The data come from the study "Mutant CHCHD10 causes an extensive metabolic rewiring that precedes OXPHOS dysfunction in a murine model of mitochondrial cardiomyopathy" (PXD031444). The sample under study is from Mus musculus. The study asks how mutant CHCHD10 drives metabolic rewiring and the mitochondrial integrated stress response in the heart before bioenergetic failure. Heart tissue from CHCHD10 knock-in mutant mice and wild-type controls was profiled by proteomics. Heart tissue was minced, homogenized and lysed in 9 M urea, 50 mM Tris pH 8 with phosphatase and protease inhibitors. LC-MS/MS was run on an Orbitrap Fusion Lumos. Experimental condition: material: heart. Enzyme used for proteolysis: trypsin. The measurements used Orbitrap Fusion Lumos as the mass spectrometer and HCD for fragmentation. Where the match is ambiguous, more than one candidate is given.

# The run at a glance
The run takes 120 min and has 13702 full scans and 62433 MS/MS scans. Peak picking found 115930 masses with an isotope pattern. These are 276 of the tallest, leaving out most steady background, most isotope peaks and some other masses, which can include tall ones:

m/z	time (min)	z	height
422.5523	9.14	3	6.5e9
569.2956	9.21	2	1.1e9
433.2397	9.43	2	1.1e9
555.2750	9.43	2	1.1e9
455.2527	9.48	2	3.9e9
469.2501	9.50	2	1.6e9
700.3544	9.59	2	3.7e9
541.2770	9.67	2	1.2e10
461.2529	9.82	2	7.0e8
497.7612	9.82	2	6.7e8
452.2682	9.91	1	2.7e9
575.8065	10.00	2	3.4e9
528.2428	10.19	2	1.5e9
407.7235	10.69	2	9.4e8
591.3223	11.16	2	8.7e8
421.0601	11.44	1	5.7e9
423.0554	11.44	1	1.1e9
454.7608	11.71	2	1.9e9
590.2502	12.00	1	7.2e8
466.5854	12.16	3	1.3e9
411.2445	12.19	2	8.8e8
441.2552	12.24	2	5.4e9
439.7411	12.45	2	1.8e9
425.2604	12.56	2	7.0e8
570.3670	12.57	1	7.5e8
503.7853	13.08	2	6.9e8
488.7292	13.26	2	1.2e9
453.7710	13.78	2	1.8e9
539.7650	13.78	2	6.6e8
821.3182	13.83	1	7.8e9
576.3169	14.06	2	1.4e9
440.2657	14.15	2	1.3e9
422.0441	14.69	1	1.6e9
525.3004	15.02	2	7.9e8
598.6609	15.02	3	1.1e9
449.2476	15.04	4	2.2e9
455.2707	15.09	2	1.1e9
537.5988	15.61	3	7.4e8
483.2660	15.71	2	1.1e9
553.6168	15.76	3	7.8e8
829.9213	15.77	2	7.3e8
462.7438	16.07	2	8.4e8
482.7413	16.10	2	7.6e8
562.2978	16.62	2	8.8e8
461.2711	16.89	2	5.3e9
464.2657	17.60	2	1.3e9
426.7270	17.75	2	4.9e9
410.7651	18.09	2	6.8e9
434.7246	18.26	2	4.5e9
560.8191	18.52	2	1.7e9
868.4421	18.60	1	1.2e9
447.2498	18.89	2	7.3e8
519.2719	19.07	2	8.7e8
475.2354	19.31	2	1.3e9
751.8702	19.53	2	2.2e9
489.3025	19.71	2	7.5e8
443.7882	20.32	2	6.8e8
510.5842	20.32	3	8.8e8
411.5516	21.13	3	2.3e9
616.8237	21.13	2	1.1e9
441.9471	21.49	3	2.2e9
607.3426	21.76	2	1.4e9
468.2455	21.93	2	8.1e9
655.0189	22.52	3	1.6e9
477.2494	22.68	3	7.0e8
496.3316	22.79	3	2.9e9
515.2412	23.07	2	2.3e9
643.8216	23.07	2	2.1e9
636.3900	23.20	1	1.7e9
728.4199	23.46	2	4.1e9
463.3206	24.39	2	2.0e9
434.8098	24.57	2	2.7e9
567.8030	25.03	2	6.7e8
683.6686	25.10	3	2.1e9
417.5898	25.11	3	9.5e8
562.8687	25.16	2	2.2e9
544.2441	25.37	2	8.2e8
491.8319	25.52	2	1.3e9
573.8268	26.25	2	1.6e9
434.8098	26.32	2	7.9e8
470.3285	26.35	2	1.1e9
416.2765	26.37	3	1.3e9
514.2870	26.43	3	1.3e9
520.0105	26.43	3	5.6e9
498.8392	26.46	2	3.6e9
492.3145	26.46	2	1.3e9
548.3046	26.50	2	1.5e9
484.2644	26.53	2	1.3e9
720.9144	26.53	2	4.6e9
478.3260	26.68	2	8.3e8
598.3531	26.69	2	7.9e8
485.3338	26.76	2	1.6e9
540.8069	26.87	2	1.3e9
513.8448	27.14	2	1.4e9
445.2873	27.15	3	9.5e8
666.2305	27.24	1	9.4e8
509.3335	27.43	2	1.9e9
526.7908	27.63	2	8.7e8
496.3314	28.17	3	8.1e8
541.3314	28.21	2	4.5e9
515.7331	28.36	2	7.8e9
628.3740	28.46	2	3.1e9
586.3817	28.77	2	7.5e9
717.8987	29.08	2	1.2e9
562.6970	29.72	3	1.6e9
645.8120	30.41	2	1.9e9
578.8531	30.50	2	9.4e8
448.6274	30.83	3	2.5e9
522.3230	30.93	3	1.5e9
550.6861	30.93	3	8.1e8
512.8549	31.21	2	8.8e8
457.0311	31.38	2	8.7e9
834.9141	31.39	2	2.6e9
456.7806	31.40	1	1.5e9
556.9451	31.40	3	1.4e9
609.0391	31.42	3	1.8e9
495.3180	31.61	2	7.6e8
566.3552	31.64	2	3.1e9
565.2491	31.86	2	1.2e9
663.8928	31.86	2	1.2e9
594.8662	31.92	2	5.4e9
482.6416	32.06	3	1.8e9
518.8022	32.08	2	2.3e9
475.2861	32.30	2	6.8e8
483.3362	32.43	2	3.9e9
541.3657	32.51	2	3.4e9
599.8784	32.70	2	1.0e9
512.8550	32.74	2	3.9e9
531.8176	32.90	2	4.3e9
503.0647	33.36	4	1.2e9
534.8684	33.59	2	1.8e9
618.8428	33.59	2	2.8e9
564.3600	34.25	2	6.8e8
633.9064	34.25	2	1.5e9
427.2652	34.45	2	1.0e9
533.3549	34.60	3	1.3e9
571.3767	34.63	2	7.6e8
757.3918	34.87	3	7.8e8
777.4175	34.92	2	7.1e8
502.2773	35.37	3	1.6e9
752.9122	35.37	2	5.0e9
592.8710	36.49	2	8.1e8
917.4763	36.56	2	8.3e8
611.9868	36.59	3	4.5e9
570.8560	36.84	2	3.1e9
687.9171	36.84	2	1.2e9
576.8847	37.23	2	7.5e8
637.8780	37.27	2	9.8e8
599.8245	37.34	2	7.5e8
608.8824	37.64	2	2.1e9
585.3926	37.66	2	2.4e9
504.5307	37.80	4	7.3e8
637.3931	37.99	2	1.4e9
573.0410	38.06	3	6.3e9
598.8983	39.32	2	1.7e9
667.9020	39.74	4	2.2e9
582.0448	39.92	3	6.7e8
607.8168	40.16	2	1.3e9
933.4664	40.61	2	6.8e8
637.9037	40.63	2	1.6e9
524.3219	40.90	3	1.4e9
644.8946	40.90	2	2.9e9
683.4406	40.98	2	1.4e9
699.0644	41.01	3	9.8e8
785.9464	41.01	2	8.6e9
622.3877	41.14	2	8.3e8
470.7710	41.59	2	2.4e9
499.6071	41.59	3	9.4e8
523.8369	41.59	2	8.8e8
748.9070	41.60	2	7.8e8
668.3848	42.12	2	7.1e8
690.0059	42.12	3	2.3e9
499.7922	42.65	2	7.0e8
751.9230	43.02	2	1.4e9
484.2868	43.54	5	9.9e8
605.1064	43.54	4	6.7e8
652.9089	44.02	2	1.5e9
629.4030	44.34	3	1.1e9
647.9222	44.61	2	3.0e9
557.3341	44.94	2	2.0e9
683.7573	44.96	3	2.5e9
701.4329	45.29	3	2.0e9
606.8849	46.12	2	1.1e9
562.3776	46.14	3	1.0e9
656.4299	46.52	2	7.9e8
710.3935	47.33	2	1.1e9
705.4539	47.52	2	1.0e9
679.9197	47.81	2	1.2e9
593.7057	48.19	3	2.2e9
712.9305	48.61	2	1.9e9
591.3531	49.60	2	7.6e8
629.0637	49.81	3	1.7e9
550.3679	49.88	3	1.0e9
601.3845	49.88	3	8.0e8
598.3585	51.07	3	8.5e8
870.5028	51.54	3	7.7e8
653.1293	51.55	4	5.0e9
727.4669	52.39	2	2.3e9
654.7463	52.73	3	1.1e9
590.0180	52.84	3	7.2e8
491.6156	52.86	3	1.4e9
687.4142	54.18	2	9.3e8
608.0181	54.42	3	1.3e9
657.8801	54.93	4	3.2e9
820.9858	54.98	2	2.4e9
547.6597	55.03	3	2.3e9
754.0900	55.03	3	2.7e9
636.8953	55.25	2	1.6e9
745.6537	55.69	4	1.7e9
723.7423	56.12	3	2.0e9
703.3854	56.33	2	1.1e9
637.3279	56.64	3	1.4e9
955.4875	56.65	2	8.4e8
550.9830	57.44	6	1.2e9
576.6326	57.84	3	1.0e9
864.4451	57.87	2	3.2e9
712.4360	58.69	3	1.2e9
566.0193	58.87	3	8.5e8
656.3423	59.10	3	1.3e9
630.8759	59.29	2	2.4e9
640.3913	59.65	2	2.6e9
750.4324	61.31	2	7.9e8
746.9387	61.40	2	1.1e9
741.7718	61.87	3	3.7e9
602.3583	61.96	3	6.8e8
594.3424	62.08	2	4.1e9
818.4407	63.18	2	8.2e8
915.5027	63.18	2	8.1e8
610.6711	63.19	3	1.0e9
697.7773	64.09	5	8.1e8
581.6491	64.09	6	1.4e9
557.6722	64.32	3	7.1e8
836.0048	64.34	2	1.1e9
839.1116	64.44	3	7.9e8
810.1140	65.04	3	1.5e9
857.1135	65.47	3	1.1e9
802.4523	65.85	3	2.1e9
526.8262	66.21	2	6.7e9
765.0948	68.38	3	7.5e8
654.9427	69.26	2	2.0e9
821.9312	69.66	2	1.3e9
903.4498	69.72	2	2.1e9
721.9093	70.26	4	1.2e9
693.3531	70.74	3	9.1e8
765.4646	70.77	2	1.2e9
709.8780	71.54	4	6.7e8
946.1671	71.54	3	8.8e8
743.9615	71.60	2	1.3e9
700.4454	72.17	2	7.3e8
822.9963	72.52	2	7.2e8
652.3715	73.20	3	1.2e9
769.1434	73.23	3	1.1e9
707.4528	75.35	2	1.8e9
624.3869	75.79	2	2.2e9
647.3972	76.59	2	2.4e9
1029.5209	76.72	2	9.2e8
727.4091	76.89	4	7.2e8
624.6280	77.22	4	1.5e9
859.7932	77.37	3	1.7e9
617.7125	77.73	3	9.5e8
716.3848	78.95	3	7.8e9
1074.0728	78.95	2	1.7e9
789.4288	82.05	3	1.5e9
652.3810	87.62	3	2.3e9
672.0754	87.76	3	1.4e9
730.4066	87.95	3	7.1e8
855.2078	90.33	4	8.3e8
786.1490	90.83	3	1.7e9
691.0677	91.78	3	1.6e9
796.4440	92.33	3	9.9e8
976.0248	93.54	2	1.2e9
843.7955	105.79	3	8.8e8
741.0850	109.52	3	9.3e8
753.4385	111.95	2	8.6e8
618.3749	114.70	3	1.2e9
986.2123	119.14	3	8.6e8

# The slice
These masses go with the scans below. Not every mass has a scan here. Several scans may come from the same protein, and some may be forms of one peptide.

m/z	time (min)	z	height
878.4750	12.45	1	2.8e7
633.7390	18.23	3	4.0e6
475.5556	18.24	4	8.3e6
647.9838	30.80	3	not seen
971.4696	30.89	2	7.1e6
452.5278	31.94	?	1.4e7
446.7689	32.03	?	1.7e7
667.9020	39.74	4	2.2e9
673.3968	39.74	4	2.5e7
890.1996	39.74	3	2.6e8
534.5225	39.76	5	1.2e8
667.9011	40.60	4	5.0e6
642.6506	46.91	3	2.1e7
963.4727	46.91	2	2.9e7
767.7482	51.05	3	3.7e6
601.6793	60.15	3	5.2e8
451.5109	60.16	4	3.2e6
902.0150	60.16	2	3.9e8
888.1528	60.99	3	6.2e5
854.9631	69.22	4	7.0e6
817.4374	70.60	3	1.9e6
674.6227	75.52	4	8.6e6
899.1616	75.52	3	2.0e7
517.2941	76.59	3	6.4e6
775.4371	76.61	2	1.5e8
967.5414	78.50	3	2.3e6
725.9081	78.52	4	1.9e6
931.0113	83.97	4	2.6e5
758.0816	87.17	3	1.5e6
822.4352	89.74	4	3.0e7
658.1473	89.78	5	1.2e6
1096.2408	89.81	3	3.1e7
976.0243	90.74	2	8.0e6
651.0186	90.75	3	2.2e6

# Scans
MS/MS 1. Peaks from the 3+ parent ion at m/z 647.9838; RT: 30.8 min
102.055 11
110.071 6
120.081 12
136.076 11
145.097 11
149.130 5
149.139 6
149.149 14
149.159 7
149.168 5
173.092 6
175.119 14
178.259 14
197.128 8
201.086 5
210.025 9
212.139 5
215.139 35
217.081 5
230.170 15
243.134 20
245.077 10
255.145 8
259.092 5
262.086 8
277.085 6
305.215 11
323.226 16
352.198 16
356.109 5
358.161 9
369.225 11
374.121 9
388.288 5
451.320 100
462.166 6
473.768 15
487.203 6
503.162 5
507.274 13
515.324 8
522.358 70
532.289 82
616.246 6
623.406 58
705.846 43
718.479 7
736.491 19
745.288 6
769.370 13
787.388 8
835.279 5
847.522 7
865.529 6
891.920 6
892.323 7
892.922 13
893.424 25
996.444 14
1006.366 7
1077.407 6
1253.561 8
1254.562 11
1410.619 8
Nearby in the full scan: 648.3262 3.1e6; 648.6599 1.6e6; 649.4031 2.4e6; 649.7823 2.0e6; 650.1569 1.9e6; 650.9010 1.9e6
Possible peptides:
1) LEDEEEM(ox)NAELTAK(tmtpro) | 0.99
From: Myosin-6 (Myh6, Q02566) (or a close relative)
Peak identities:
ion	m/z
imm E	102.055
a2	215.139
b2	243.134
whole tag	305.215
internal EDE-H2O	356.109
b3	358.161
internal EDE	374.121
y1	451.320
internal EM(ox)NA	462.166
b4	487.203
internal EDEE	503.162
y2	522.358
b5	616.246
y3	623.406
y4-H2O	718.479
y4	736.491
b6	745.288
y5-H2O	847.522
y5	865.529
b7	892.323
b8	1006.366
b9	1077.407

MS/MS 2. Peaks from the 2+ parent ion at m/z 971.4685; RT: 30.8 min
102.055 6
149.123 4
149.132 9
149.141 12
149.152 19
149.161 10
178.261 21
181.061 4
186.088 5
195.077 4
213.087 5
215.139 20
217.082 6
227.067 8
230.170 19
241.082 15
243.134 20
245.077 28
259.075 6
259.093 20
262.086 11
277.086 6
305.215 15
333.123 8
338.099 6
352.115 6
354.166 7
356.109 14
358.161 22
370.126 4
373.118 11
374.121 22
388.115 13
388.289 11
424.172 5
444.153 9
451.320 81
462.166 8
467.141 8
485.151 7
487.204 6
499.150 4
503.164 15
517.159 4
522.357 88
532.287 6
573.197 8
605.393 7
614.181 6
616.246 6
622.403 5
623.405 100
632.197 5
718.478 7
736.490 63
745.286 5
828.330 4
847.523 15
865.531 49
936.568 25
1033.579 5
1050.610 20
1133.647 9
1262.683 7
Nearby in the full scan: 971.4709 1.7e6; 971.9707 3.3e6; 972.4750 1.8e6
Same neutral mass as scan 1, in a different charge state and at about the same time. The peaks in common include that scan's b4, b5, b6, y1, y2, y3, y4 and y5.
Possible peptides:
1) LEDEEEM(ox)NAELTAK(tmtpro) | 0.99
From: Myosin-6 (Myh6, Q02566) (or a close relative)
Peak identities:
ion	m/z
imm E	102.055
internal NA	186.088
a2	215.139
internal ED-CO	217.082
internal ED-H2O	227.067
internal EE-H2O	241.082
b2	243.134
internal ED	245.077
internal EM(ox)-H2O	259.075
internal EE	259.093
internal M(ox)N	262.086
internal EM(ox)	277.086
whole tag	305.215
internal M(ox)NA	333.123
internal EDE-H2O	356.109
b3	358.161
internal EDE	374.121
y1	451.320
internal EM(ox)NA	462.166
b4	487.204
internal EDEE	503.164
y2	522.357
y3-H2O	605.393
b5	616.246
y3	623.405
y4-H2O	718.478
y4	736.490
b6	745.286
b7-CH4SO	828.330
y5-H2O	847.523
y5	865.531
y6	936.568
y7-NH3	1033.579
y7	1050.610
y8-CH4SO	1133.647
y9-CH4SO	1262.683

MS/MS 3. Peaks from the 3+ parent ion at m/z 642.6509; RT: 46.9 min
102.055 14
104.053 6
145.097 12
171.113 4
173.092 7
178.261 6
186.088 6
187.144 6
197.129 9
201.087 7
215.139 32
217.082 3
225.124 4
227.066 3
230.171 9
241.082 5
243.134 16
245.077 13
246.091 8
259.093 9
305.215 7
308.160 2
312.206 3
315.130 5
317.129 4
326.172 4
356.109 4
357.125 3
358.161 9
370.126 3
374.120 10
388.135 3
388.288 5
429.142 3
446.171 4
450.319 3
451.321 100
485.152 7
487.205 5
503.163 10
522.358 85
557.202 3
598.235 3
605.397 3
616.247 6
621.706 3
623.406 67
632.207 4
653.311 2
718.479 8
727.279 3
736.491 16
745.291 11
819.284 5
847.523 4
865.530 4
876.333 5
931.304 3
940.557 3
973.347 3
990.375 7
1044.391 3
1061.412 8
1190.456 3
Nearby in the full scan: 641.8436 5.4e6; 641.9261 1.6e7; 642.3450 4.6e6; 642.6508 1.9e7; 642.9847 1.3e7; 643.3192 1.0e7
Against scan 2, the neutral mass is about 15.99 Da lighter. Recurring here: scan 2's b4, b5, b6, y1, y2, y3, y4 and y5.
Possible peptides:
1) LEDEEEMNAELTAK(tmtpro) | 0.99
From: Myosin-6 (Myh6, Q02566) (or a close relative)
Peak identities:
ion	m/z
imm E	102.055
imm M	104.053
internal TA-CO	145.097
internal TA	173.092
internal NA	186.088
internal AE	201.087
a2	215.139
internal ED-CO	217.082
b2-H2O	225.124
internal ED-H2O	227.066
internal EE-H2O	241.082
b2	243.134
internal ED	245.077
internal MN	246.091
internal EE	259.093
whole tag	305.215
y3^2	312.206
internal NAE	315.130
internal MNA	317.129
internal EDE-H2O	356.109
b3	358.161
internal EEE-H2O	370.126
internal EDE	374.120
internal EEE	388.135
internal EMNA	446.171
y1	451.321
b4	487.205
internal EDEE	503.163
y2	522.358
b5-H2O	598.235
y3-H2O	605.397
b5	616.247
y3	623.406
y4-H2O	718.479
b6-H2O	727.279
y4	736.491
b6	745.291
y5-H2O	847.523
y5	865.530
b7	876.333
b8-NH3	973.347
b8	990.375
b9-NH3	1044.391
b9	1061.412
b10	1190.456

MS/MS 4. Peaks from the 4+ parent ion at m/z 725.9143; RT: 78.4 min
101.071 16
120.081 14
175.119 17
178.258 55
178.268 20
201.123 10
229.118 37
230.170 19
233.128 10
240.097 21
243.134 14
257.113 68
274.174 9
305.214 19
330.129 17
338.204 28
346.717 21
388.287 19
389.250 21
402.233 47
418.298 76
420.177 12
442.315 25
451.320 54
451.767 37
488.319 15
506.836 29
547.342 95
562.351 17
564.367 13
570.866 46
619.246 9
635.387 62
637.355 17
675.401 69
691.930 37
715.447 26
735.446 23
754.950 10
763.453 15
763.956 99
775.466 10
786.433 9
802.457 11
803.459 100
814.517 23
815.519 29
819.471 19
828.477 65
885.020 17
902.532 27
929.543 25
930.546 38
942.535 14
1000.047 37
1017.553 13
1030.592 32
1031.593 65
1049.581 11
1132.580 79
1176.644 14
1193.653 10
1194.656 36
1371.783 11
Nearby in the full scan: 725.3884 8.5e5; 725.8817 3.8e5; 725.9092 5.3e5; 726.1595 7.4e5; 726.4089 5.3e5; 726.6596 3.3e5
Possible peptides:
1) (tmtpro)-LEQQVDDLEGSLEQEK(tmtpro)K(tmtpro) | 0.90
From: Myosin-6 (Myh6, Q02566) (or a close relative)
Peak identities:
ion	m/z
imm Q	101.071
internal SL	201.123
internal DL	229.118
internal LE	243.134
whole tag	305.214
internal VDD	330.129
b1	418.298
y2^2	442.315
y1	451.320
y3^2	506.836
b2	547.342
y4-NH3^2	562.351
y4^2	570.866
y5^2	635.387
b3	675.401
y6^2	691.930
y7^2	735.446
y8-H2O^2	754.950
y8^2	763.956
a4	775.466
b4-NH3	786.433
b4	803.459
y9-H2O^2	819.471
y9^2	828.477
y10^2	885.020
b5	902.532
y11^2	942.535
y12^2	1000.047
b6	1017.553
y13^2	1049.581
b7	1132.580

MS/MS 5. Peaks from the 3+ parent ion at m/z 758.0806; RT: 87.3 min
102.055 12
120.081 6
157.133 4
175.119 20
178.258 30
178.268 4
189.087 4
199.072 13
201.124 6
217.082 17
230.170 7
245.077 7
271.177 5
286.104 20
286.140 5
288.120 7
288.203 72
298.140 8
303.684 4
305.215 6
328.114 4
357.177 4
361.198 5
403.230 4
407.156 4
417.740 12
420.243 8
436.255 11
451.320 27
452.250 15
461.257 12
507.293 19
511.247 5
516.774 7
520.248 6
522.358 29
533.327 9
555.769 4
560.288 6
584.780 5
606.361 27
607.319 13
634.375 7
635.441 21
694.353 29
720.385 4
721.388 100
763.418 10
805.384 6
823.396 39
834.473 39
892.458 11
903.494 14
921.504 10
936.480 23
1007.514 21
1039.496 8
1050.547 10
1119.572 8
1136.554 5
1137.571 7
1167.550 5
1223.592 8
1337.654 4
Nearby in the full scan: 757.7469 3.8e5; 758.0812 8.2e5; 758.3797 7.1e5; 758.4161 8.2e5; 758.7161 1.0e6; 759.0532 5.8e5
Possible peptides:
1) (tmtpro)-N(deam)LTEEM(ox)AGLDEIIAK(tmtpro) | 0.99
From: Myosin-6 (Myh6, Q02566)
Peak identities:
ion	m/z
imm E	102.055
whole tag	305.215
b1	420.243
y1	451.320
y2	522.358
b2	533.327
b3	634.375
y3	635.441
b4	763.418
b5	892.458
b6	1039.496
b8	1167.550

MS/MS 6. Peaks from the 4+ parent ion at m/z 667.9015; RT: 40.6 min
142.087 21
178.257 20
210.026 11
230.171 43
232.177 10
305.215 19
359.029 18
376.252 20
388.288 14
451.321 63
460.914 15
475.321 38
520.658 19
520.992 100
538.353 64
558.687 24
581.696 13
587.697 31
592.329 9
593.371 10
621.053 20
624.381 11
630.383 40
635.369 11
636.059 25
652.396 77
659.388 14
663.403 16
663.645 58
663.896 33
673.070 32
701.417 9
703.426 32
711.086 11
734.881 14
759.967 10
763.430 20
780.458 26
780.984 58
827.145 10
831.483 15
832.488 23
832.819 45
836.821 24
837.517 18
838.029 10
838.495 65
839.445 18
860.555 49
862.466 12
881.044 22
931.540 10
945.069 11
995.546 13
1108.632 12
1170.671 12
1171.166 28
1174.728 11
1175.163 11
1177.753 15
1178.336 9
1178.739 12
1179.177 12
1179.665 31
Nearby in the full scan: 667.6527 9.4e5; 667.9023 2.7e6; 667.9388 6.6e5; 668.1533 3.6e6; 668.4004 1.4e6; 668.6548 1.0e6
Possible peptides:
1) (tmtpro)-K(tmtpro)K(tmtpro)EFDISQQNSK(tmtpro) | 0.99
From: Myosin-6 (Myh6, Q02566)
Peak identities:
ion	m/z
whole tag	305.215
y1	451.321
b5^3	520.992
y2	538.353
b6^3	558.687
b7^3	587.697
b8^3	630.383
y3-NH3	635.369
y3	652.396
precursor-H2O^4	663.403
precursor-NH3^4	663.645
precursor-NH3^4 13C	663.896
b9^3	673.070
b10^3	711.086
y4-NH3	763.430
y4	780.458
b5^2	780.984
b7^2	881.044
b8^2	945.069
y6	995.546
y7	1108.632

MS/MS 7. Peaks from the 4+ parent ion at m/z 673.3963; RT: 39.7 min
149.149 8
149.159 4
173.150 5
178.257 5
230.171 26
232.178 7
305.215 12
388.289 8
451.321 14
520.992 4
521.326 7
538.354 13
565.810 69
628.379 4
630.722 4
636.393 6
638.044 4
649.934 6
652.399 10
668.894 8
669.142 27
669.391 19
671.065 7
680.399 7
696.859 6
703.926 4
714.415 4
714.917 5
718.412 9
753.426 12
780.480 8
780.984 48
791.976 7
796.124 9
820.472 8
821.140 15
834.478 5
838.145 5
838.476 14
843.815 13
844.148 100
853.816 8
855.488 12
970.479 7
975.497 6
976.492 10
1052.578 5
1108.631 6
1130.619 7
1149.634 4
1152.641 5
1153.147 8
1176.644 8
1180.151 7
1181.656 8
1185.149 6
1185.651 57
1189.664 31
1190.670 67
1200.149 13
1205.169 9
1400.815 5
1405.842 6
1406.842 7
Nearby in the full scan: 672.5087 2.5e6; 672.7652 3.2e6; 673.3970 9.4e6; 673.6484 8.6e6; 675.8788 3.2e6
Possible peptides: unknown

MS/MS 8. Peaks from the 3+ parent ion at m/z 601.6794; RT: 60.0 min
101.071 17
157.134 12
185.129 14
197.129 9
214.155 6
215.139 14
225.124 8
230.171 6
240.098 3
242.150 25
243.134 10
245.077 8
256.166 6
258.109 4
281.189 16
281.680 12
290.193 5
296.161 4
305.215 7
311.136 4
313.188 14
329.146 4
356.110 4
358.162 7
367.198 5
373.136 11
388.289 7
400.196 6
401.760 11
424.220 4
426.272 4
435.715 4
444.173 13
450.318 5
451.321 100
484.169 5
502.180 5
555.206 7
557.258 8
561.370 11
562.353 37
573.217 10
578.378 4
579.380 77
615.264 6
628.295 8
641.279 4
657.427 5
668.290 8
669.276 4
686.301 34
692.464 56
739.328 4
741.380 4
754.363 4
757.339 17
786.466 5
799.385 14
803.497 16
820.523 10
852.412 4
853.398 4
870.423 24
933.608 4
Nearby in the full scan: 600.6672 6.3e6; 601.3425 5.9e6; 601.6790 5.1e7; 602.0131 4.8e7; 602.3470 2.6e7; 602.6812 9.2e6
Possible peptides:
1) IEDEQALALQLQK(tmtpro) | 0.99
From: Myosin-6 (Myh6, Q02566)
Peak identities:
ion	m/z
imm Q	101.071
internal AL-CO	157.134
internal AL	185.129
internal LQ-CO	214.155
a2	215.139
b2-H2O	225.124
internal EQ-H2O	240.098
internal LQ	242.150
b2	243.134
internal ED	245.077
internal ALA	256.166
internal EQ	258.109
y2-NH3^2	281.680
y2^2	290.193
whole tag	305.215
internal EQA-H2O	311.136
internal QAL	313.188
internal EQA	329.146
b3	358.162
internal DEQ	373.136
internal LALQ	426.272
internal DEQA	444.173
y1	451.321
internal EDEQ	502.180
y2-H2O	561.370
y2-NH3	562.353
y2	579.380
b5	615.264
b6-H2O	668.290
b6-NH3	669.276
b6	686.301
y3	692.464
b7	799.385
y4-NH3	803.497
y4	820.523
b8-H2O	852.412
b8-NH3	853.398
b8	870.423
y5	933.608

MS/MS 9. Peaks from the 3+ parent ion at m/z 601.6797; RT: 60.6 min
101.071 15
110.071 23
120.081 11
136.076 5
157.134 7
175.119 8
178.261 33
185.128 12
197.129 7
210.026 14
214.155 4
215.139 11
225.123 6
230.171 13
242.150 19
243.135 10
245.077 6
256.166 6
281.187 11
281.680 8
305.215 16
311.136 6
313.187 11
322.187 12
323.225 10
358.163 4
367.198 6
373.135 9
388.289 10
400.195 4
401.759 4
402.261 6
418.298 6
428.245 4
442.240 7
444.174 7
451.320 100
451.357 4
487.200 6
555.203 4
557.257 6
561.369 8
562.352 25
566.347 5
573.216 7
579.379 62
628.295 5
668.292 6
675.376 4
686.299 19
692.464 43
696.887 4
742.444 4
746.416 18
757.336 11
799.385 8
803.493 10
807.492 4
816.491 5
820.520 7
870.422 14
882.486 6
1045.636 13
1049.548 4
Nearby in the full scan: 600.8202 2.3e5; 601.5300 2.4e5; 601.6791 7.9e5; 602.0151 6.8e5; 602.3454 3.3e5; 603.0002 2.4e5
Same precursor as scan 8. The peaks in common include that scan's b3, b6, b7, b8, y1, y2, y3 and y4.
Possible peptides:
1) IEDEQALALQLQK(tmtpro) | 0.99
From: Myosin-6 (Myh6, Q02566)
Peak identities:
ion	m/z
imm Q	101.071
internal AL-CO	157.134
internal AL	185.128
internal LQ-CO	214.155
a2	215.139
b2-H2O	225.123
internal LQ	242.150
b2	243.135
internal ED	245.077
internal ALA	256.166
y2-NH3^2	281.680
whole tag	305.215
internal QAL	313.187
b3	358.163
internal DEQ	373.135
internal DEQA	444.174
y1	451.320
b4	487.200
y2-H2O	561.369
y2-NH3	562.352
y2	579.379
b6-H2O	668.292
b6	686.299
y3	692.464
b7	799.385
y4-NH3	803.493
y4	820.520
b8	870.422

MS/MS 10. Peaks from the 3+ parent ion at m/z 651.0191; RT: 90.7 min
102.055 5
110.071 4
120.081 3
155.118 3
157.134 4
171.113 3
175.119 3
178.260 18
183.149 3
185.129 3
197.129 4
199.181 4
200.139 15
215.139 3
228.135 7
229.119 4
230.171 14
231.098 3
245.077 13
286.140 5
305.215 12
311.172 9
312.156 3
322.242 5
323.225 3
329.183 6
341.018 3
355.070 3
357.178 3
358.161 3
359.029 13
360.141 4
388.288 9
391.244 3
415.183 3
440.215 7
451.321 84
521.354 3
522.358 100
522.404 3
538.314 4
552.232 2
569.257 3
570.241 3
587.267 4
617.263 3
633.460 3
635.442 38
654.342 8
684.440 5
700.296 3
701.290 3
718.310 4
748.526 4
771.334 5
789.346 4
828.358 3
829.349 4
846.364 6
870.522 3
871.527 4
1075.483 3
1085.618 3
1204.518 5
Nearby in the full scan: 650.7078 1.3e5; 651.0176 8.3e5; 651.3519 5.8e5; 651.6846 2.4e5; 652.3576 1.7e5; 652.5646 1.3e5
Relative to scan 5, this peptide measures about 321.18 Da lighter. The peaks in common include scan 5's y1, y2 and y3. Shifted by that mass: that scan's b6 to 718.310, b8 to 846.364.
Possible peptides:
1) NLTEEMAGLDEIIAK(tmtpro) | 0.99
From: Myosin-6 (Myh6, Q02566)
Peak identities:
ion	m/z
imm E	102.055
internal IA-CO	157.134
internal GL	171.113
internal IA	185.129
internal LT-H2O	197.129
a2	200.139
internal LT	215.139
b2	228.135
internal LD	229.119
internal TE	231.098
internal DE	245.077
internal GLD	286.140
whole tag	305.215
b3-H2O	311.172
b3-NH3	312.156
b3	329.183
internal AGLD	357.178
internal LDE	358.161
internal TEE	360.141
internal GLDE	415.183
b4-H2O	440.215
y1	451.321
y2	522.358
b5-H2O	569.257
b5-NH3	570.241
b5	587.267
y3	635.442
b6-H2O	700.296
b6	718.310
y4	748.526
b7-H2O	771.334
b7	789.346
b8-H2O	828.358
b8	846.364

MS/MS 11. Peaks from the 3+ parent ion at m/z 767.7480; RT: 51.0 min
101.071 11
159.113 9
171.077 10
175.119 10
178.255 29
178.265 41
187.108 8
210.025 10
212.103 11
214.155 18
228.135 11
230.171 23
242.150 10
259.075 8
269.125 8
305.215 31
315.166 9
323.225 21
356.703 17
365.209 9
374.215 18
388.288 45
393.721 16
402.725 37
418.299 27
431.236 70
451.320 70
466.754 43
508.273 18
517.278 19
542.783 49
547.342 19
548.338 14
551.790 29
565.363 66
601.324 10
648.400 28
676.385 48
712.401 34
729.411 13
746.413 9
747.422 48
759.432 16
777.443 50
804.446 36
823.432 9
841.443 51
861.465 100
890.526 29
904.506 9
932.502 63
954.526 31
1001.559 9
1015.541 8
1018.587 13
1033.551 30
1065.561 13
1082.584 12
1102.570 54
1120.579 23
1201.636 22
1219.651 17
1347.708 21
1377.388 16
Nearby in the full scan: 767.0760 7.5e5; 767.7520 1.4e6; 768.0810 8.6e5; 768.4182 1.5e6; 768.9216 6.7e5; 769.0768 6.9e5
Possible peptides:
1) (tmtpro)-LEEAGGATSVQIEM(ox)NK(tmtpro) | 0.99
From: Myosin-6 (Myh6, Q02566) (or a close relative)
Peak identities:
ion	m/z
imm Q	101.071
internal SV-CO	159.113
internal SV	187.108
internal QI-CO	214.155
internal VQ	228.135
internal QI	242.150
whole tag	305.215
internal SVQ	315.166
y3^2	356.703
b1	418.299
y1	451.320
b2	547.342
y2-NH3	548.338
y2	565.363
y3-CH4SO	648.400
b3	676.385
y3	712.401
b4-H2O	729.411
precursor-CH4SO^3	746.413
b4	747.422
y4-CH4SO	777.443
b5	804.446
y4-H2O	823.432
y4	841.443
b6	861.465
y5-CH4SO	890.526
a7	904.506
b7	932.502
y5	954.526
b8-H2O	1015.541
y6-CH4SO	1018.587
b8	1033.551
y6-NH3	1065.561
y6	1082.584
b9-H2O	1102.570
b9	1120.579
b10-H2O	1201.636
b10	1219.651
b11	1347.708

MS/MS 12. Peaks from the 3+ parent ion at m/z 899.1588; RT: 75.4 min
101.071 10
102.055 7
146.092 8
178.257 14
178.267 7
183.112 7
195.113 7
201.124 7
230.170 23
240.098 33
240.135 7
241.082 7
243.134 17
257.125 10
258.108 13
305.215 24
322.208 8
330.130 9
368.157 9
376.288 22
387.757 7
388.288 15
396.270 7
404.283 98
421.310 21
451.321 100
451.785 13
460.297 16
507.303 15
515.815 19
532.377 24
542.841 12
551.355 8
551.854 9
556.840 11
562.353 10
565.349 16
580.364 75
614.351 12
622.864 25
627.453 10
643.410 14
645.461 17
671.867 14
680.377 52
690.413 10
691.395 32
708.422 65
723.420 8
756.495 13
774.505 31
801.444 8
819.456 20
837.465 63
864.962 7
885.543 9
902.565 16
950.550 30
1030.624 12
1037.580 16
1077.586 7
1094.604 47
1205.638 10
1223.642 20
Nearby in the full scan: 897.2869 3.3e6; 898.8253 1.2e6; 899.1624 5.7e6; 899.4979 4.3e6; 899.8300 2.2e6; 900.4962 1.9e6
Possible peptides:
1) VK(tmtpro)LEQQVDDLEGSLEQEK(tmtpro) | 0.85
2) K(tmtpro)VLEQQVDDLEGSLEQEK(tmtpro) | 0.10
The peaks leave doubt about the order of one residue pair.
From: Myosin-6 (Myh6, Q02566) (or a close relative)
Peak identities (best match):
ion	m/z
imm Q	101.071
imm E	102.055
internal SL-H2O	183.112
internal SL	201.124
internal EQ-H2O	240.098
internal LE	243.134
internal QQ	257.125
internal EQ	258.108
whole tag	305.215
internal VDD	330.130
b4^2	387.757
y1	451.321
b5^2	451.785
b6-NH3^2	507.303
b6^2	515.815
b2	532.377
b7-NH3^2	556.840
y2-H2O	562.353
b7^2	565.349
y2	580.364
b8-NH3^2	614.351
b8^2	622.864
b3-H2O	627.453
b3	645.461
b9-NH3^2	671.867
b9^2	680.377
y3-H2O	690.413
y3-NH3	691.395
y3	708.422
b4-H2O	756.495
b4	774.505
b11^2	801.444
y4-H2O	819.456
y4	837.465
b13-NH3^2	864.962
b5-NH3	885.543
b5	902.565
y5	950.550
b6	1030.624
y6	1037.580
y7-NH3	1077.586
y7	1094.604
y8-H2O	1205.638
y8	1223.642

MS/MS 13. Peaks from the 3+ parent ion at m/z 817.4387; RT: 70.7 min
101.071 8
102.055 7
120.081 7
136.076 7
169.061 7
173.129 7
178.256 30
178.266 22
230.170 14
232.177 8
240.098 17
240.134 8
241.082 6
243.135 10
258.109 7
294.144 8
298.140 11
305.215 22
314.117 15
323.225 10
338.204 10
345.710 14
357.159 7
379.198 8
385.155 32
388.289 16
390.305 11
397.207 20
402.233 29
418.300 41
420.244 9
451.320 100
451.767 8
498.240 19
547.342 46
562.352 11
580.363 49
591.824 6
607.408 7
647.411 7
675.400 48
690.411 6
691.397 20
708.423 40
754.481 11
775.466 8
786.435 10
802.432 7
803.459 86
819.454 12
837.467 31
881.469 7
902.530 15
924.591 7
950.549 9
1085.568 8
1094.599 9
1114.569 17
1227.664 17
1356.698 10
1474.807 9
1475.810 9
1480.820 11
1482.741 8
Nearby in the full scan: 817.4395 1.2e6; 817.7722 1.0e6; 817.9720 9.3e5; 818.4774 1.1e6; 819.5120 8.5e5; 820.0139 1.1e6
Possible peptides:
1) (tmtpro)-LEQQVD(-h2o)DLEGSLEQEK(tmtpro) | 0.45
2) (tmtpro)-LEQQVDD(-h2o)LEGSLEQEK(tmtpro) | 0.45
Localization is not certain.
From: Myosin-6 (Myh6, Q02566) (or a close relative)
Peak identities (best match):
ion	m/z
imm Q	101.071
imm E	102.055
internal EQ-H2O	240.098
internal LE	243.135
internal EQ	258.109
whole tag	305.215
y3-H2O^2	345.710
a1	390.305
b1	418.300
y1	451.320
b2	547.342
y2-H2O	562.352
y2	580.363
a3	647.411
b3	675.400
y3-H2O	690.411
y3-NH3	691.397
y3	708.423
a4	775.466
b4-NH3	786.435
b4	803.459
y4-H2O	819.454
y4	837.467
b5	902.530
y5	950.549
y7	1094.599
b7	1114.569
b8	1227.664
b9	1356.698
b11-H2O	1482.741

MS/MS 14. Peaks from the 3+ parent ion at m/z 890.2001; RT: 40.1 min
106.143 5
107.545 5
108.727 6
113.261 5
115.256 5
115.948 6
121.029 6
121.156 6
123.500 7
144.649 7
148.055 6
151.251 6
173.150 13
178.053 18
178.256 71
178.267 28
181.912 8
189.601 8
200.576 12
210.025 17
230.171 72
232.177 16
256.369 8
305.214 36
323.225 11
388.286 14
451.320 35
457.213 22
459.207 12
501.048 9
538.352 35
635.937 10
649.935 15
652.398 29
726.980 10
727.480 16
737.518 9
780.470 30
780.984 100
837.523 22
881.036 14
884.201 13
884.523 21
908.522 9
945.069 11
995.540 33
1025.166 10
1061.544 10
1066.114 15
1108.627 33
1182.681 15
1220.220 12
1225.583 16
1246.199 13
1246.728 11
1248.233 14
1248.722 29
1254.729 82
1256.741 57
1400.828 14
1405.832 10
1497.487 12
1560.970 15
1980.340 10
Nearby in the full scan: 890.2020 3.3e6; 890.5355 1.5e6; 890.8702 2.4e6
Same neutral mass as scan 6, in a different charge state and at about the same time. Shared peaks include that scan's b5^2, b7^2, b8^2, y1, y2, y3, y6 and y7.
Possible peptides:
1) (tmtpro)-K(tmtpro)K(tmtpro)EFDISQQNSK(tmtpro) | 0.99
From: Myosin-6 (Myh6, Q02566)
Peak identities:
ion	m/z
whole tag	305.214
y1	451.320
y2	538.352
b3^2	649.935
y3	652.398
b1	737.518
b5^2	780.984
b6^2	837.523
b7^2	881.036
precursor-H2O^3	884.201
precursor-NH3^3	884.523
y5	908.522
b8^2	945.069
y6	995.540
b10^2	1066.114
y7	1108.627
b5	1560.970

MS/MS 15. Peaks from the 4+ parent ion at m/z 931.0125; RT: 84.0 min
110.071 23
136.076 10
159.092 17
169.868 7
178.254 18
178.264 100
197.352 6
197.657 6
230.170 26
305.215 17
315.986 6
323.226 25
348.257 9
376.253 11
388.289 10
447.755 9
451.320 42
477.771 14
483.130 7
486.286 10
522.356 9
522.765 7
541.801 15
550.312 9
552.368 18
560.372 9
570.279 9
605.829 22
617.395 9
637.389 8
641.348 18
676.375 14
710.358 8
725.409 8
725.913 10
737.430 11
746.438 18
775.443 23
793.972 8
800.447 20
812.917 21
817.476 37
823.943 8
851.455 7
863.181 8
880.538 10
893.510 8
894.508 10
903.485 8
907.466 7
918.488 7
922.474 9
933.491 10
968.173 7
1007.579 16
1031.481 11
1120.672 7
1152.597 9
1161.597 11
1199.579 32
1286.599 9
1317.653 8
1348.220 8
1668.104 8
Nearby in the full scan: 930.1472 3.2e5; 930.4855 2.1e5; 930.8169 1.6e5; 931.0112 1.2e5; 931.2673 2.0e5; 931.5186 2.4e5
Possible peptides:
1) (tmtpro)-ALQEAHQQALDDLQAEEDK(tmtpro)VNTLTK(tmtpro) | 0.99
From: Myosin-6 (Myh6, Q02566) (or a close relative)
Peak identities:
ion	m/z
imm H	110.071
whole tag	305.215
a1	348.257
b1	376.253
y1	451.320
b6^2	477.771
b7^2	541.801
y2	552.368
b8^2	605.829
b3	617.395
b9^2	641.348
b4	746.438
b5-NH3	800.447
b12^2	812.917
b5	817.476
y5	880.538
b14^2	933.491

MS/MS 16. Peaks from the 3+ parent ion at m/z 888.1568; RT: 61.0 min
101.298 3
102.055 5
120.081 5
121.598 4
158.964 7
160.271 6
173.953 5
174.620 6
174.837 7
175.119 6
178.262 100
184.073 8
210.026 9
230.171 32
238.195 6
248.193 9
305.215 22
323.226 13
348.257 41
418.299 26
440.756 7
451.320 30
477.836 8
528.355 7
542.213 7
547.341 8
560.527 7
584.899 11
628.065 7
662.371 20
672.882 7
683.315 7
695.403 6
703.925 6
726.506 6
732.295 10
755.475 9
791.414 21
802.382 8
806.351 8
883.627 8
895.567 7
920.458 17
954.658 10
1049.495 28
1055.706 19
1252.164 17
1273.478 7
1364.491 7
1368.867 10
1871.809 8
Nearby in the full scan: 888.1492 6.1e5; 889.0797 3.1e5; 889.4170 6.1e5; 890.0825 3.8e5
Possible peptides:
1) (tmtpro)-LEDEEEMNAELTAK(tmtpro)K(tmtpro) | 0.99
From: Myosin-6 (Myh6, Q02566) (or a close relative)
Peak identities:
ion	m/z
imm E	102.055
whole tag	305.215
b1	418.299
y1	451.320
y3^2	477.836
y4^2	528.355
b2	547.341
y5^2	584.899
b3	662.371
b4	791.414
y2	883.627
b5	920.458
y3	954.658
b6	1049.495
y4	1055.706
y7	1368.867

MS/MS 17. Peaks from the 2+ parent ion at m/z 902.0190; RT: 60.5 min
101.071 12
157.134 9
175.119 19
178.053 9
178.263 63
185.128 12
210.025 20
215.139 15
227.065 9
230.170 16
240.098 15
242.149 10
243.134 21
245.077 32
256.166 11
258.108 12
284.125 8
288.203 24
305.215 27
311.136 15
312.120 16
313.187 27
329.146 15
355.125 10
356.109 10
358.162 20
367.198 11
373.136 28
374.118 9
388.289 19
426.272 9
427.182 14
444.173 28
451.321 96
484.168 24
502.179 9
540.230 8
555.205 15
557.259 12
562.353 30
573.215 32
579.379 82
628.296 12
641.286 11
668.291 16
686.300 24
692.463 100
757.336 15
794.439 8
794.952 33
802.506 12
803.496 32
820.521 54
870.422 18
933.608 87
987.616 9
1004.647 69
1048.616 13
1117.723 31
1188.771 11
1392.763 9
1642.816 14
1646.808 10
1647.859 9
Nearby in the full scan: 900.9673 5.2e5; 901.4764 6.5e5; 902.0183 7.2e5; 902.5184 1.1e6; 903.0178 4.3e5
Same neutral mass as scan 9, at another charge and at about the same time. The peaks in common include that scan's b2, b3, b6, b8, y1, y2, y3 and y4.
Possible peptides:
1) IEDEQALALQLQK(tmtpro) | 0.99
From: Myosin-6 (Myh6, Q02566)
Peak identities:
ion	m/z
imm Q	101.071
internal AL-CO	157.134
internal AL	185.128
a2	215.139
internal ED-H2O	227.065
internal EQ-H2O	240.098
internal LQ	242.149
b2	243.134
internal ED	245.077
internal ALA	256.166
internal EQ	258.108
whole tag	305.215
internal EQA-H2O	311.136
internal QAL	313.187
internal EQA	329.146
internal DEQ-H2O	355.125
internal EDE-H2O	356.109
b3	358.162
internal DEQ	373.136
internal EDE	374.118
internal LALQ	426.272
internal DEQA	444.173
y1	451.321
internal EDEQ	502.179
y2-NH3	562.353
y2	579.379
b6-H2O	668.291
b6	686.300
y3	692.463
y4-NH3	803.496
y4	820.521
b8	870.422
y5	933.608
y6-NH3	987.616
y6	1004.647
y7	1117.723
y8	1188.771

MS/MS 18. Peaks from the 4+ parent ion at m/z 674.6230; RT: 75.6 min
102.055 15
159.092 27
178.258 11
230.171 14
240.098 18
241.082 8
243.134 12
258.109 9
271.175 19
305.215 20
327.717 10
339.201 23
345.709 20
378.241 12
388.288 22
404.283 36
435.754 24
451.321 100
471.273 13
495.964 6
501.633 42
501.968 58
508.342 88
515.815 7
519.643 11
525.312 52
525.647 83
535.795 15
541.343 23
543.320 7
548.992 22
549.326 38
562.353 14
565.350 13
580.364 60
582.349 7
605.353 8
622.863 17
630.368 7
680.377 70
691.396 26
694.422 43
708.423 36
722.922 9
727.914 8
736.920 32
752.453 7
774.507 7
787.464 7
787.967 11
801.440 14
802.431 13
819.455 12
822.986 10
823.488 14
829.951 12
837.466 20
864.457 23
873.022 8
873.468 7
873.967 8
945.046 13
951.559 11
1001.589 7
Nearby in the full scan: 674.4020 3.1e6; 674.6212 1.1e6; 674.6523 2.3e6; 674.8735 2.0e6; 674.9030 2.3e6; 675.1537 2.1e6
Same neutral mass as scan 12, in a different charge state and at about the same time. Recurring here: scan 12's b7^2, b8^2, b9^2, b11^2, y1, y2, y3 and y4.
Possible peptides:
1) VK(tmtpro)LEQQVDDLEGSLEQEK(tmtpro) | 0.99
From: Myosin-6 (Myh6, Q02566) (or a close relative)
Peak identities:
ion	m/z
imm E	102.055
whole tag	305.215
y3-H2O^2	345.709
y1	451.321
b6^2	515.815
y2-H2O	562.353
b7^2	565.350
y2	580.364
b8^2	622.863
b9^2	680.377
y3-NH3	691.396
y3	708.423
b10-H2O^2	727.914
b10^2	736.920
b4	774.507
b11^2	801.440
y4-H2O	819.455
b12^2	829.951
y4	837.466
b13-H2O^2	864.457
b13^2	873.468
b13^2 13C	873.967

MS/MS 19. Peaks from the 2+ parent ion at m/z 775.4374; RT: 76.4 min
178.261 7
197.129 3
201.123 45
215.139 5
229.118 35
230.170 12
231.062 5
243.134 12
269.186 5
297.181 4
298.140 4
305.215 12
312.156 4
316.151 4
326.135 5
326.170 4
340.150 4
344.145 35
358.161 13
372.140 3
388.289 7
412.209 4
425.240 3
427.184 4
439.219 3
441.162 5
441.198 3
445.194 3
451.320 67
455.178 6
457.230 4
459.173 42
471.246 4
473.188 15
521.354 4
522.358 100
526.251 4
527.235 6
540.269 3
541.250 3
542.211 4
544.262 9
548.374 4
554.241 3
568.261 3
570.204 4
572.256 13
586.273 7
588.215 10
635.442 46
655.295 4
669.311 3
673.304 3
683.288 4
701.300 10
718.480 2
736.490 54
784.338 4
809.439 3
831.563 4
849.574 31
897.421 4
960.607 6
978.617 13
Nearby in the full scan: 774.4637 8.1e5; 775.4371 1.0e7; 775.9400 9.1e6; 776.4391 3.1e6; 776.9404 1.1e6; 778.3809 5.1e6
Possible peptides:
1) DIDDLELTLAK(tmtpro) | 0.99
From: Myosin-6 (Myh6, Q02566) (or a close relative)
Peak identities:
ion	m/z
internal LT-H2O	197.129
a2	201.123
internal LT	215.139
b2	229.118
internal DD	231.062
internal LE	243.134
whole tag	305.215
a3	316.151
b3-H2O	326.135
internal DLE-H2O	340.150
b3	344.145
internal DLE	358.161
b4-H2O	441.162
y1	451.320
internal IDDL	457.230
b4	459.173
internal DLEL	471.246
internal DDLE	473.188
y2	522.358
a5	544.262
b5-H2O	554.241
b5	572.256
y3	635.442
a6	673.304
b6-H2O	683.288
b6	701.300
y4-H2O	718.480
y4	736.490
y5-H2O	831.563
y5	849.574
b8-H2O	897.421
y6-H2O	960.607
y6	978.617

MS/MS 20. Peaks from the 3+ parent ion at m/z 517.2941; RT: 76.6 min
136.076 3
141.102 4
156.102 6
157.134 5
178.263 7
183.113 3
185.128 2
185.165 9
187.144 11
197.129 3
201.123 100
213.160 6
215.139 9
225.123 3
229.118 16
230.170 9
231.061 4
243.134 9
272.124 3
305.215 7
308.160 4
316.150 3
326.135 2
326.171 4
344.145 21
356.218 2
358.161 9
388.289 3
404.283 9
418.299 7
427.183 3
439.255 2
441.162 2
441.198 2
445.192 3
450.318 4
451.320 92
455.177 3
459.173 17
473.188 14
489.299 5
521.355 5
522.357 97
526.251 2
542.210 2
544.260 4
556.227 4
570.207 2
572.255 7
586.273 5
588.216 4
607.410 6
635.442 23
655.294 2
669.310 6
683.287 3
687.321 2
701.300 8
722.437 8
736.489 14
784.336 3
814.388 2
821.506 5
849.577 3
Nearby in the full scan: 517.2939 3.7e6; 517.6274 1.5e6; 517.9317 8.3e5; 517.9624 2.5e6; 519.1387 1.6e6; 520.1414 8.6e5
The same neutral mass as scan 19, at another charge and at about the same time. Recurring here: that scan's b4, b5, b6, y1, y2, y3, y4 and y5.
Possible peptides:
1) DIDDLELTLAK(tmtpro) | 0.99
From: Myosin-6 (Myh6, Q02566) (or a close relative)
Peak identities:
ion	m/z
internal LA-CO	157.134
internal LA	185.128
internal LT-CO	187.144
internal LT-H2O	197.129
a2	201.123
internal LT	215.139
internal LE-H2O	225.123
b2	229.118
internal DD	231.061
internal LE	243.134
whole tag	305.215
a3	316.150
b3-H2O	326.135
b3	344.145
internal LEL	356.218
internal DLE	358.161
b4-H2O	441.162
y1	451.320
b4	459.173
internal DDLE	473.188
y2	522.357
a5	544.260
b5	572.255
y3	635.442
b6-H2O	683.287
b6	701.300
y4	736.489
b7	814.388
y5	849.577

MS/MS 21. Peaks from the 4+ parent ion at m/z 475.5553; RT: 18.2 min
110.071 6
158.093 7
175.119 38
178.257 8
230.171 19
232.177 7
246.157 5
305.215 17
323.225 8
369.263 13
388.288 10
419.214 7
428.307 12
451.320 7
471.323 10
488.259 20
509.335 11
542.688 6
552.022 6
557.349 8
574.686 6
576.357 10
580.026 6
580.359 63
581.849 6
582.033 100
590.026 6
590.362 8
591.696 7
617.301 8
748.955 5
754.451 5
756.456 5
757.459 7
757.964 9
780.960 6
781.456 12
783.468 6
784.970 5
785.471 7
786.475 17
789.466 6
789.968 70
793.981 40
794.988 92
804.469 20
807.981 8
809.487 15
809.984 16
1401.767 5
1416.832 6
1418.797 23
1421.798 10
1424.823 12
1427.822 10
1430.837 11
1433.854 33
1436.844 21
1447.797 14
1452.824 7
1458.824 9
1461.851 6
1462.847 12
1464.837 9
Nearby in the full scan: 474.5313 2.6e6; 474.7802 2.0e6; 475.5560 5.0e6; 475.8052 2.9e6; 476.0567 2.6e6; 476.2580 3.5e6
Possible peptides:
1) (tmtpro)-K(tmtpro)LK(tmtpro)ENQAR | 0.90
From: Myosin-6 (Myh6, Q02566)
Peak identities:
ion	m/z
y1-NH3	158.093
y1	175.119
y2	246.157
whole tag	305.215
b1^2	369.263
b3^3	428.307
b4^3	471.323
y4	488.259
b5^3	509.335
b6^3	552.022
y7^2	581.849
y5	617.301

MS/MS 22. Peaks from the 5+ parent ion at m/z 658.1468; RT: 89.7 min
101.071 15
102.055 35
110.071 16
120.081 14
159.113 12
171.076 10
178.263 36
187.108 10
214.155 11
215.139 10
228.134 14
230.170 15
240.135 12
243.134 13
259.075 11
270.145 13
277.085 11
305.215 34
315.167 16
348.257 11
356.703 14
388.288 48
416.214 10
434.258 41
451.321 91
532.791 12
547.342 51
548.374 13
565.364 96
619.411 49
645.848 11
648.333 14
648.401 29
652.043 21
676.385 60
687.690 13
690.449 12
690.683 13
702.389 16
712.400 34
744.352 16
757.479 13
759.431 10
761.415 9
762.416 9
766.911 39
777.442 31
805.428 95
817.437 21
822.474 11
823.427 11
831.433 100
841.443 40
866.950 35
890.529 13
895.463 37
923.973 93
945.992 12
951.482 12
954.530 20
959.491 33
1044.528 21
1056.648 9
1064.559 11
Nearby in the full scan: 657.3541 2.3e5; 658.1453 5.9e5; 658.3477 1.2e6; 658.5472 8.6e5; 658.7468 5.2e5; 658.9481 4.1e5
Relative to scan 11, the neutral mass is about 985.48 Da heavier. The peaks in common include scan 11's y1, y2, y3, y3^2, y4 and y5.
Possible peptides:
1) (tmtpro)-ELEEISERLEEAGGATSVQIEM(ox)NK(tmtpro) | 0.99
From: Myosin-6 (Myh6, Q02566) (or a close relative)
Peak identities:
ion	m/z
imm Q	101.071
imm E	102.055
internal SV-CO	159.113
internal SV	187.108
internal LE-CO	215.139
internal VQ	228.134
internal LE	243.134
internal EM(ox)-H2O	259.075
internal EM(ox)	277.085
whole tag	305.215
internal SVQ	315.167
y3^2	356.703
internal TSVQ	416.214
b1	434.258
y1	451.321
y6-H2O^2	532.791
b2	547.342
y2	565.364
b8^2	645.848
y3-CH4SO	648.401
b3	676.385
b9^2	702.389
y3	712.400
b10^2	766.911
y4-CH4SO	777.442
b4	805.428
y4-H2O	823.427
b11^2	831.433
y4	841.443
b12^2	866.950
y5-CH4SO	890.529
b13^2	895.463
b14^2	923.973
y5	954.530
b15^2	959.491
b17-H2O^2	1044.528

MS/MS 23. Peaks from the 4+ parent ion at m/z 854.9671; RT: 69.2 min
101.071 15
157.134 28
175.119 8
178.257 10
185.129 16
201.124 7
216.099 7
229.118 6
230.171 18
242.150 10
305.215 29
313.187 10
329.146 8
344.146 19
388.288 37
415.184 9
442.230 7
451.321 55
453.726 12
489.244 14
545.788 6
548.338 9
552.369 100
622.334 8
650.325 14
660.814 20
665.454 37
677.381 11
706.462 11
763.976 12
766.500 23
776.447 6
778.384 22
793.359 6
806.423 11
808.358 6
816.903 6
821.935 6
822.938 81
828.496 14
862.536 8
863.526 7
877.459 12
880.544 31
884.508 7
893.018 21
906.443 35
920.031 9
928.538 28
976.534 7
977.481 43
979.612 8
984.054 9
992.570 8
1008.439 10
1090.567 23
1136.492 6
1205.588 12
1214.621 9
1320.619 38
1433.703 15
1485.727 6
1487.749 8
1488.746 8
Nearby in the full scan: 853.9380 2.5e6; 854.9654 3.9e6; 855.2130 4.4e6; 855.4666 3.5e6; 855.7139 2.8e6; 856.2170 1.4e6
Against scan 15, this peptide measures about 304.18 Da lighter. Shared peaks include scan 15's y1, y2 and y5. Shifted by that mass, divided by the ion's charge: scan 15's b9^2 to 489.244, b12^2 to 660.814.
Possible peptides:
1) ALQEAHQQALDDLQAEEDK(tmtpro)VNTLTK(tmtpro) | 0.90
From: Myosin-6 (Myh6, Q02566) (or a close relative)
Peak identities:
ion	m/z
imm Q	101.071
a2	157.134
b2	185.129
internal LD-CO	201.124
internal NT	216.099
internal LD	229.118
internal LQ	242.150
whole tag	305.215
b3	313.187
internal QEA	329.146
internal LDD	344.146
internal ALDD	415.184
b4	442.230
y1	451.321
b8^2	453.726
b9^2	489.244
b10^2	545.788
internal DK(tmtpro)	548.338
y2	552.369
a6	622.334
b6	650.325
b12^2	660.814
y3	665.454
internal EDK(tmtpro)	677.381
y7^2	706.462
y8^2	763.976
y4	766.500
internal EDK(tmtpro)V	776.447
b7	778.384
internal EEDK(tmtpro)	806.423
b15^2	816.903
y9^2	828.496
y5-H2O	862.536
y5	880.544
y10-NH3^2	884.508
y10^2	893.018
b8	906.443
y11-NH3^2	920.031
y11^2	928.538
b9	977.481
y6	979.612
y12-NH3^2	984.054
y12^2	992.570
b10	1090.567
b11	1205.588
b12	1320.619
b13	1433.703

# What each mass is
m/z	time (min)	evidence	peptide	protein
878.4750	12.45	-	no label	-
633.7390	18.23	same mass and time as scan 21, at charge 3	(tmtpro)-K(tmtpro)LK(tmtpro)ENQAR	Myh6
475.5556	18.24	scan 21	(tmtpro)-K(tmtpro)LK(tmtpro)ENQAR	Myh6
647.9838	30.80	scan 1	LEDEEEM(ox)NAELTAK(tmtpro)	Myh6 (or a close relative)
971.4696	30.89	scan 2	LEDEEEM(ox)NAELTAK(tmtpro)	Myh6 (or a close relative)
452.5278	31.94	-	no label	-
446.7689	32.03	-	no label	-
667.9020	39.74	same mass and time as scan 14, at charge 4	(tmtpro)-K(tmtpro)K(tmtpro)EFDISQQNSK(tmtpro)	Myh6
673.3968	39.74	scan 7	no label	-
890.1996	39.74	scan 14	(tmtpro)-K(tmtpro)K(tmtpro)EFDISQQNSK(tmtpro)	Myh6
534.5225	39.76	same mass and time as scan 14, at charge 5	(tmtpro)-K(tmtpro)K(tmtpro)EFDISQQNSK(tmtpro)	Myh6
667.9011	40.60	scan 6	(tmtpro)-K(tmtpro)K(tmtpro)EFDISQQNSK(tmtpro)	Myh6
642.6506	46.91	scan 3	LEDEEEMNAELTAK(tmtpro)	Myh6 (or a close relative)
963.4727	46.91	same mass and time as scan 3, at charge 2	LEDEEEMNAELTAK(tmtpro)	Myh6 (or a close relative)
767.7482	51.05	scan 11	(tmtpro)-LEEAGGATSVQIEM(ox)NK(tmtpro)	Myh6 (or a close relative)
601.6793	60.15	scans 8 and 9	IEDEQALALQLQK(tmtpro)	Myh6
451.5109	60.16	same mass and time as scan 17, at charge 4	IEDEQALALQLQK(tmtpro)	Myh6
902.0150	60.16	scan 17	IEDEQALALQLQK(tmtpro)	Myh6
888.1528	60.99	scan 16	(tmtpro)-LEDEEEMNAELTAK(tmtpro)K(tmtpro)	Myh6 (or a close relative)
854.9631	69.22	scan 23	ALQEAHQQALDDLQAEEDK(tmtpro)VNTLTK(tmtpro)	Myh6 (or a close relative)
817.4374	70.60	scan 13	(tmtpro)-LEQQVD(-h2o)DLEGSLEQEK(tmtpro) (site uncertain)	Myh6 (or a close relative)
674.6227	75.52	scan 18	VK(tmtpro)LEQQVDDLEGSLEQEK(tmtpro)	Myh6 (or a close relative)
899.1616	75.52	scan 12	VK(tmtpro)LEQQVDDLEGSLEQEK(tmtpro)	Myh6 (or a close relative)
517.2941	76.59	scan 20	DIDDLELTLAK(tmtpro)	Myh6 (or a close relative)
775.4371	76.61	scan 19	DIDDLELTLAK(tmtpro)	Myh6 (or a close relative)
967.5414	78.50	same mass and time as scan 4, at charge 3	(tmtpro)-LEQQVDDLEGSLEQEK(tmtpro)K(tmtpro)	Myh6 (or a close relative)
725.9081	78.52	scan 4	(tmtpro)-LEQQVDDLEGSLEQEK(tmtpro)K(tmtpro)	Myh6 (or a close relative)
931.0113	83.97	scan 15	(tmtpro)-ALQEAHQQALDDLQAEEDK(tmtpro)VNTLTK(tmtpro)	Myh6 (or a close relative)
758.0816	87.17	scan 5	(tmtpro)-N(deam)LTEEM(ox)AGLDEIIAK(tmtpro)	Myh6
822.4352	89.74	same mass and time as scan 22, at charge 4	(tmtpro)-ELEEISERLEEAGGATSVQIEM(ox)NK(tmtpro)	Myh6 (or a close relative)
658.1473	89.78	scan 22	(tmtpro)-ELEEISERLEEAGGATSVQIEM(ox)NK(tmtpro)	Myh6 (or a close relative)
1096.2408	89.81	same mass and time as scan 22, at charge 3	(tmtpro)-ELEEISERLEEAGGATSVQIEM(ox)NK(tmtpro)	Myh6 (or a close relative)
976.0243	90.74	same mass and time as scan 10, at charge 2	NLTEEMAGLDEIIAK(tmtpro)	Myh6
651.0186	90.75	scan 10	NLTEEMAGLDEIIAK(tmtpro)	Myh6

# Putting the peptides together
- Scans 1, 2, 3, 4, 5, 6, 8, 9, 10, 11, 12, 13, 14, 15, 16, 17, 18, 19, 20, 21, 22 and 23: 13 peptides of Myosin-6 (Myh6, Q02566). These scans cover residues 928-942, 955-965, 979-993, 1000-1024, 1027-1045, 1084-1116 and 1144-1167 of its 1938 residues. 9 of the peptides could also come from a close relative.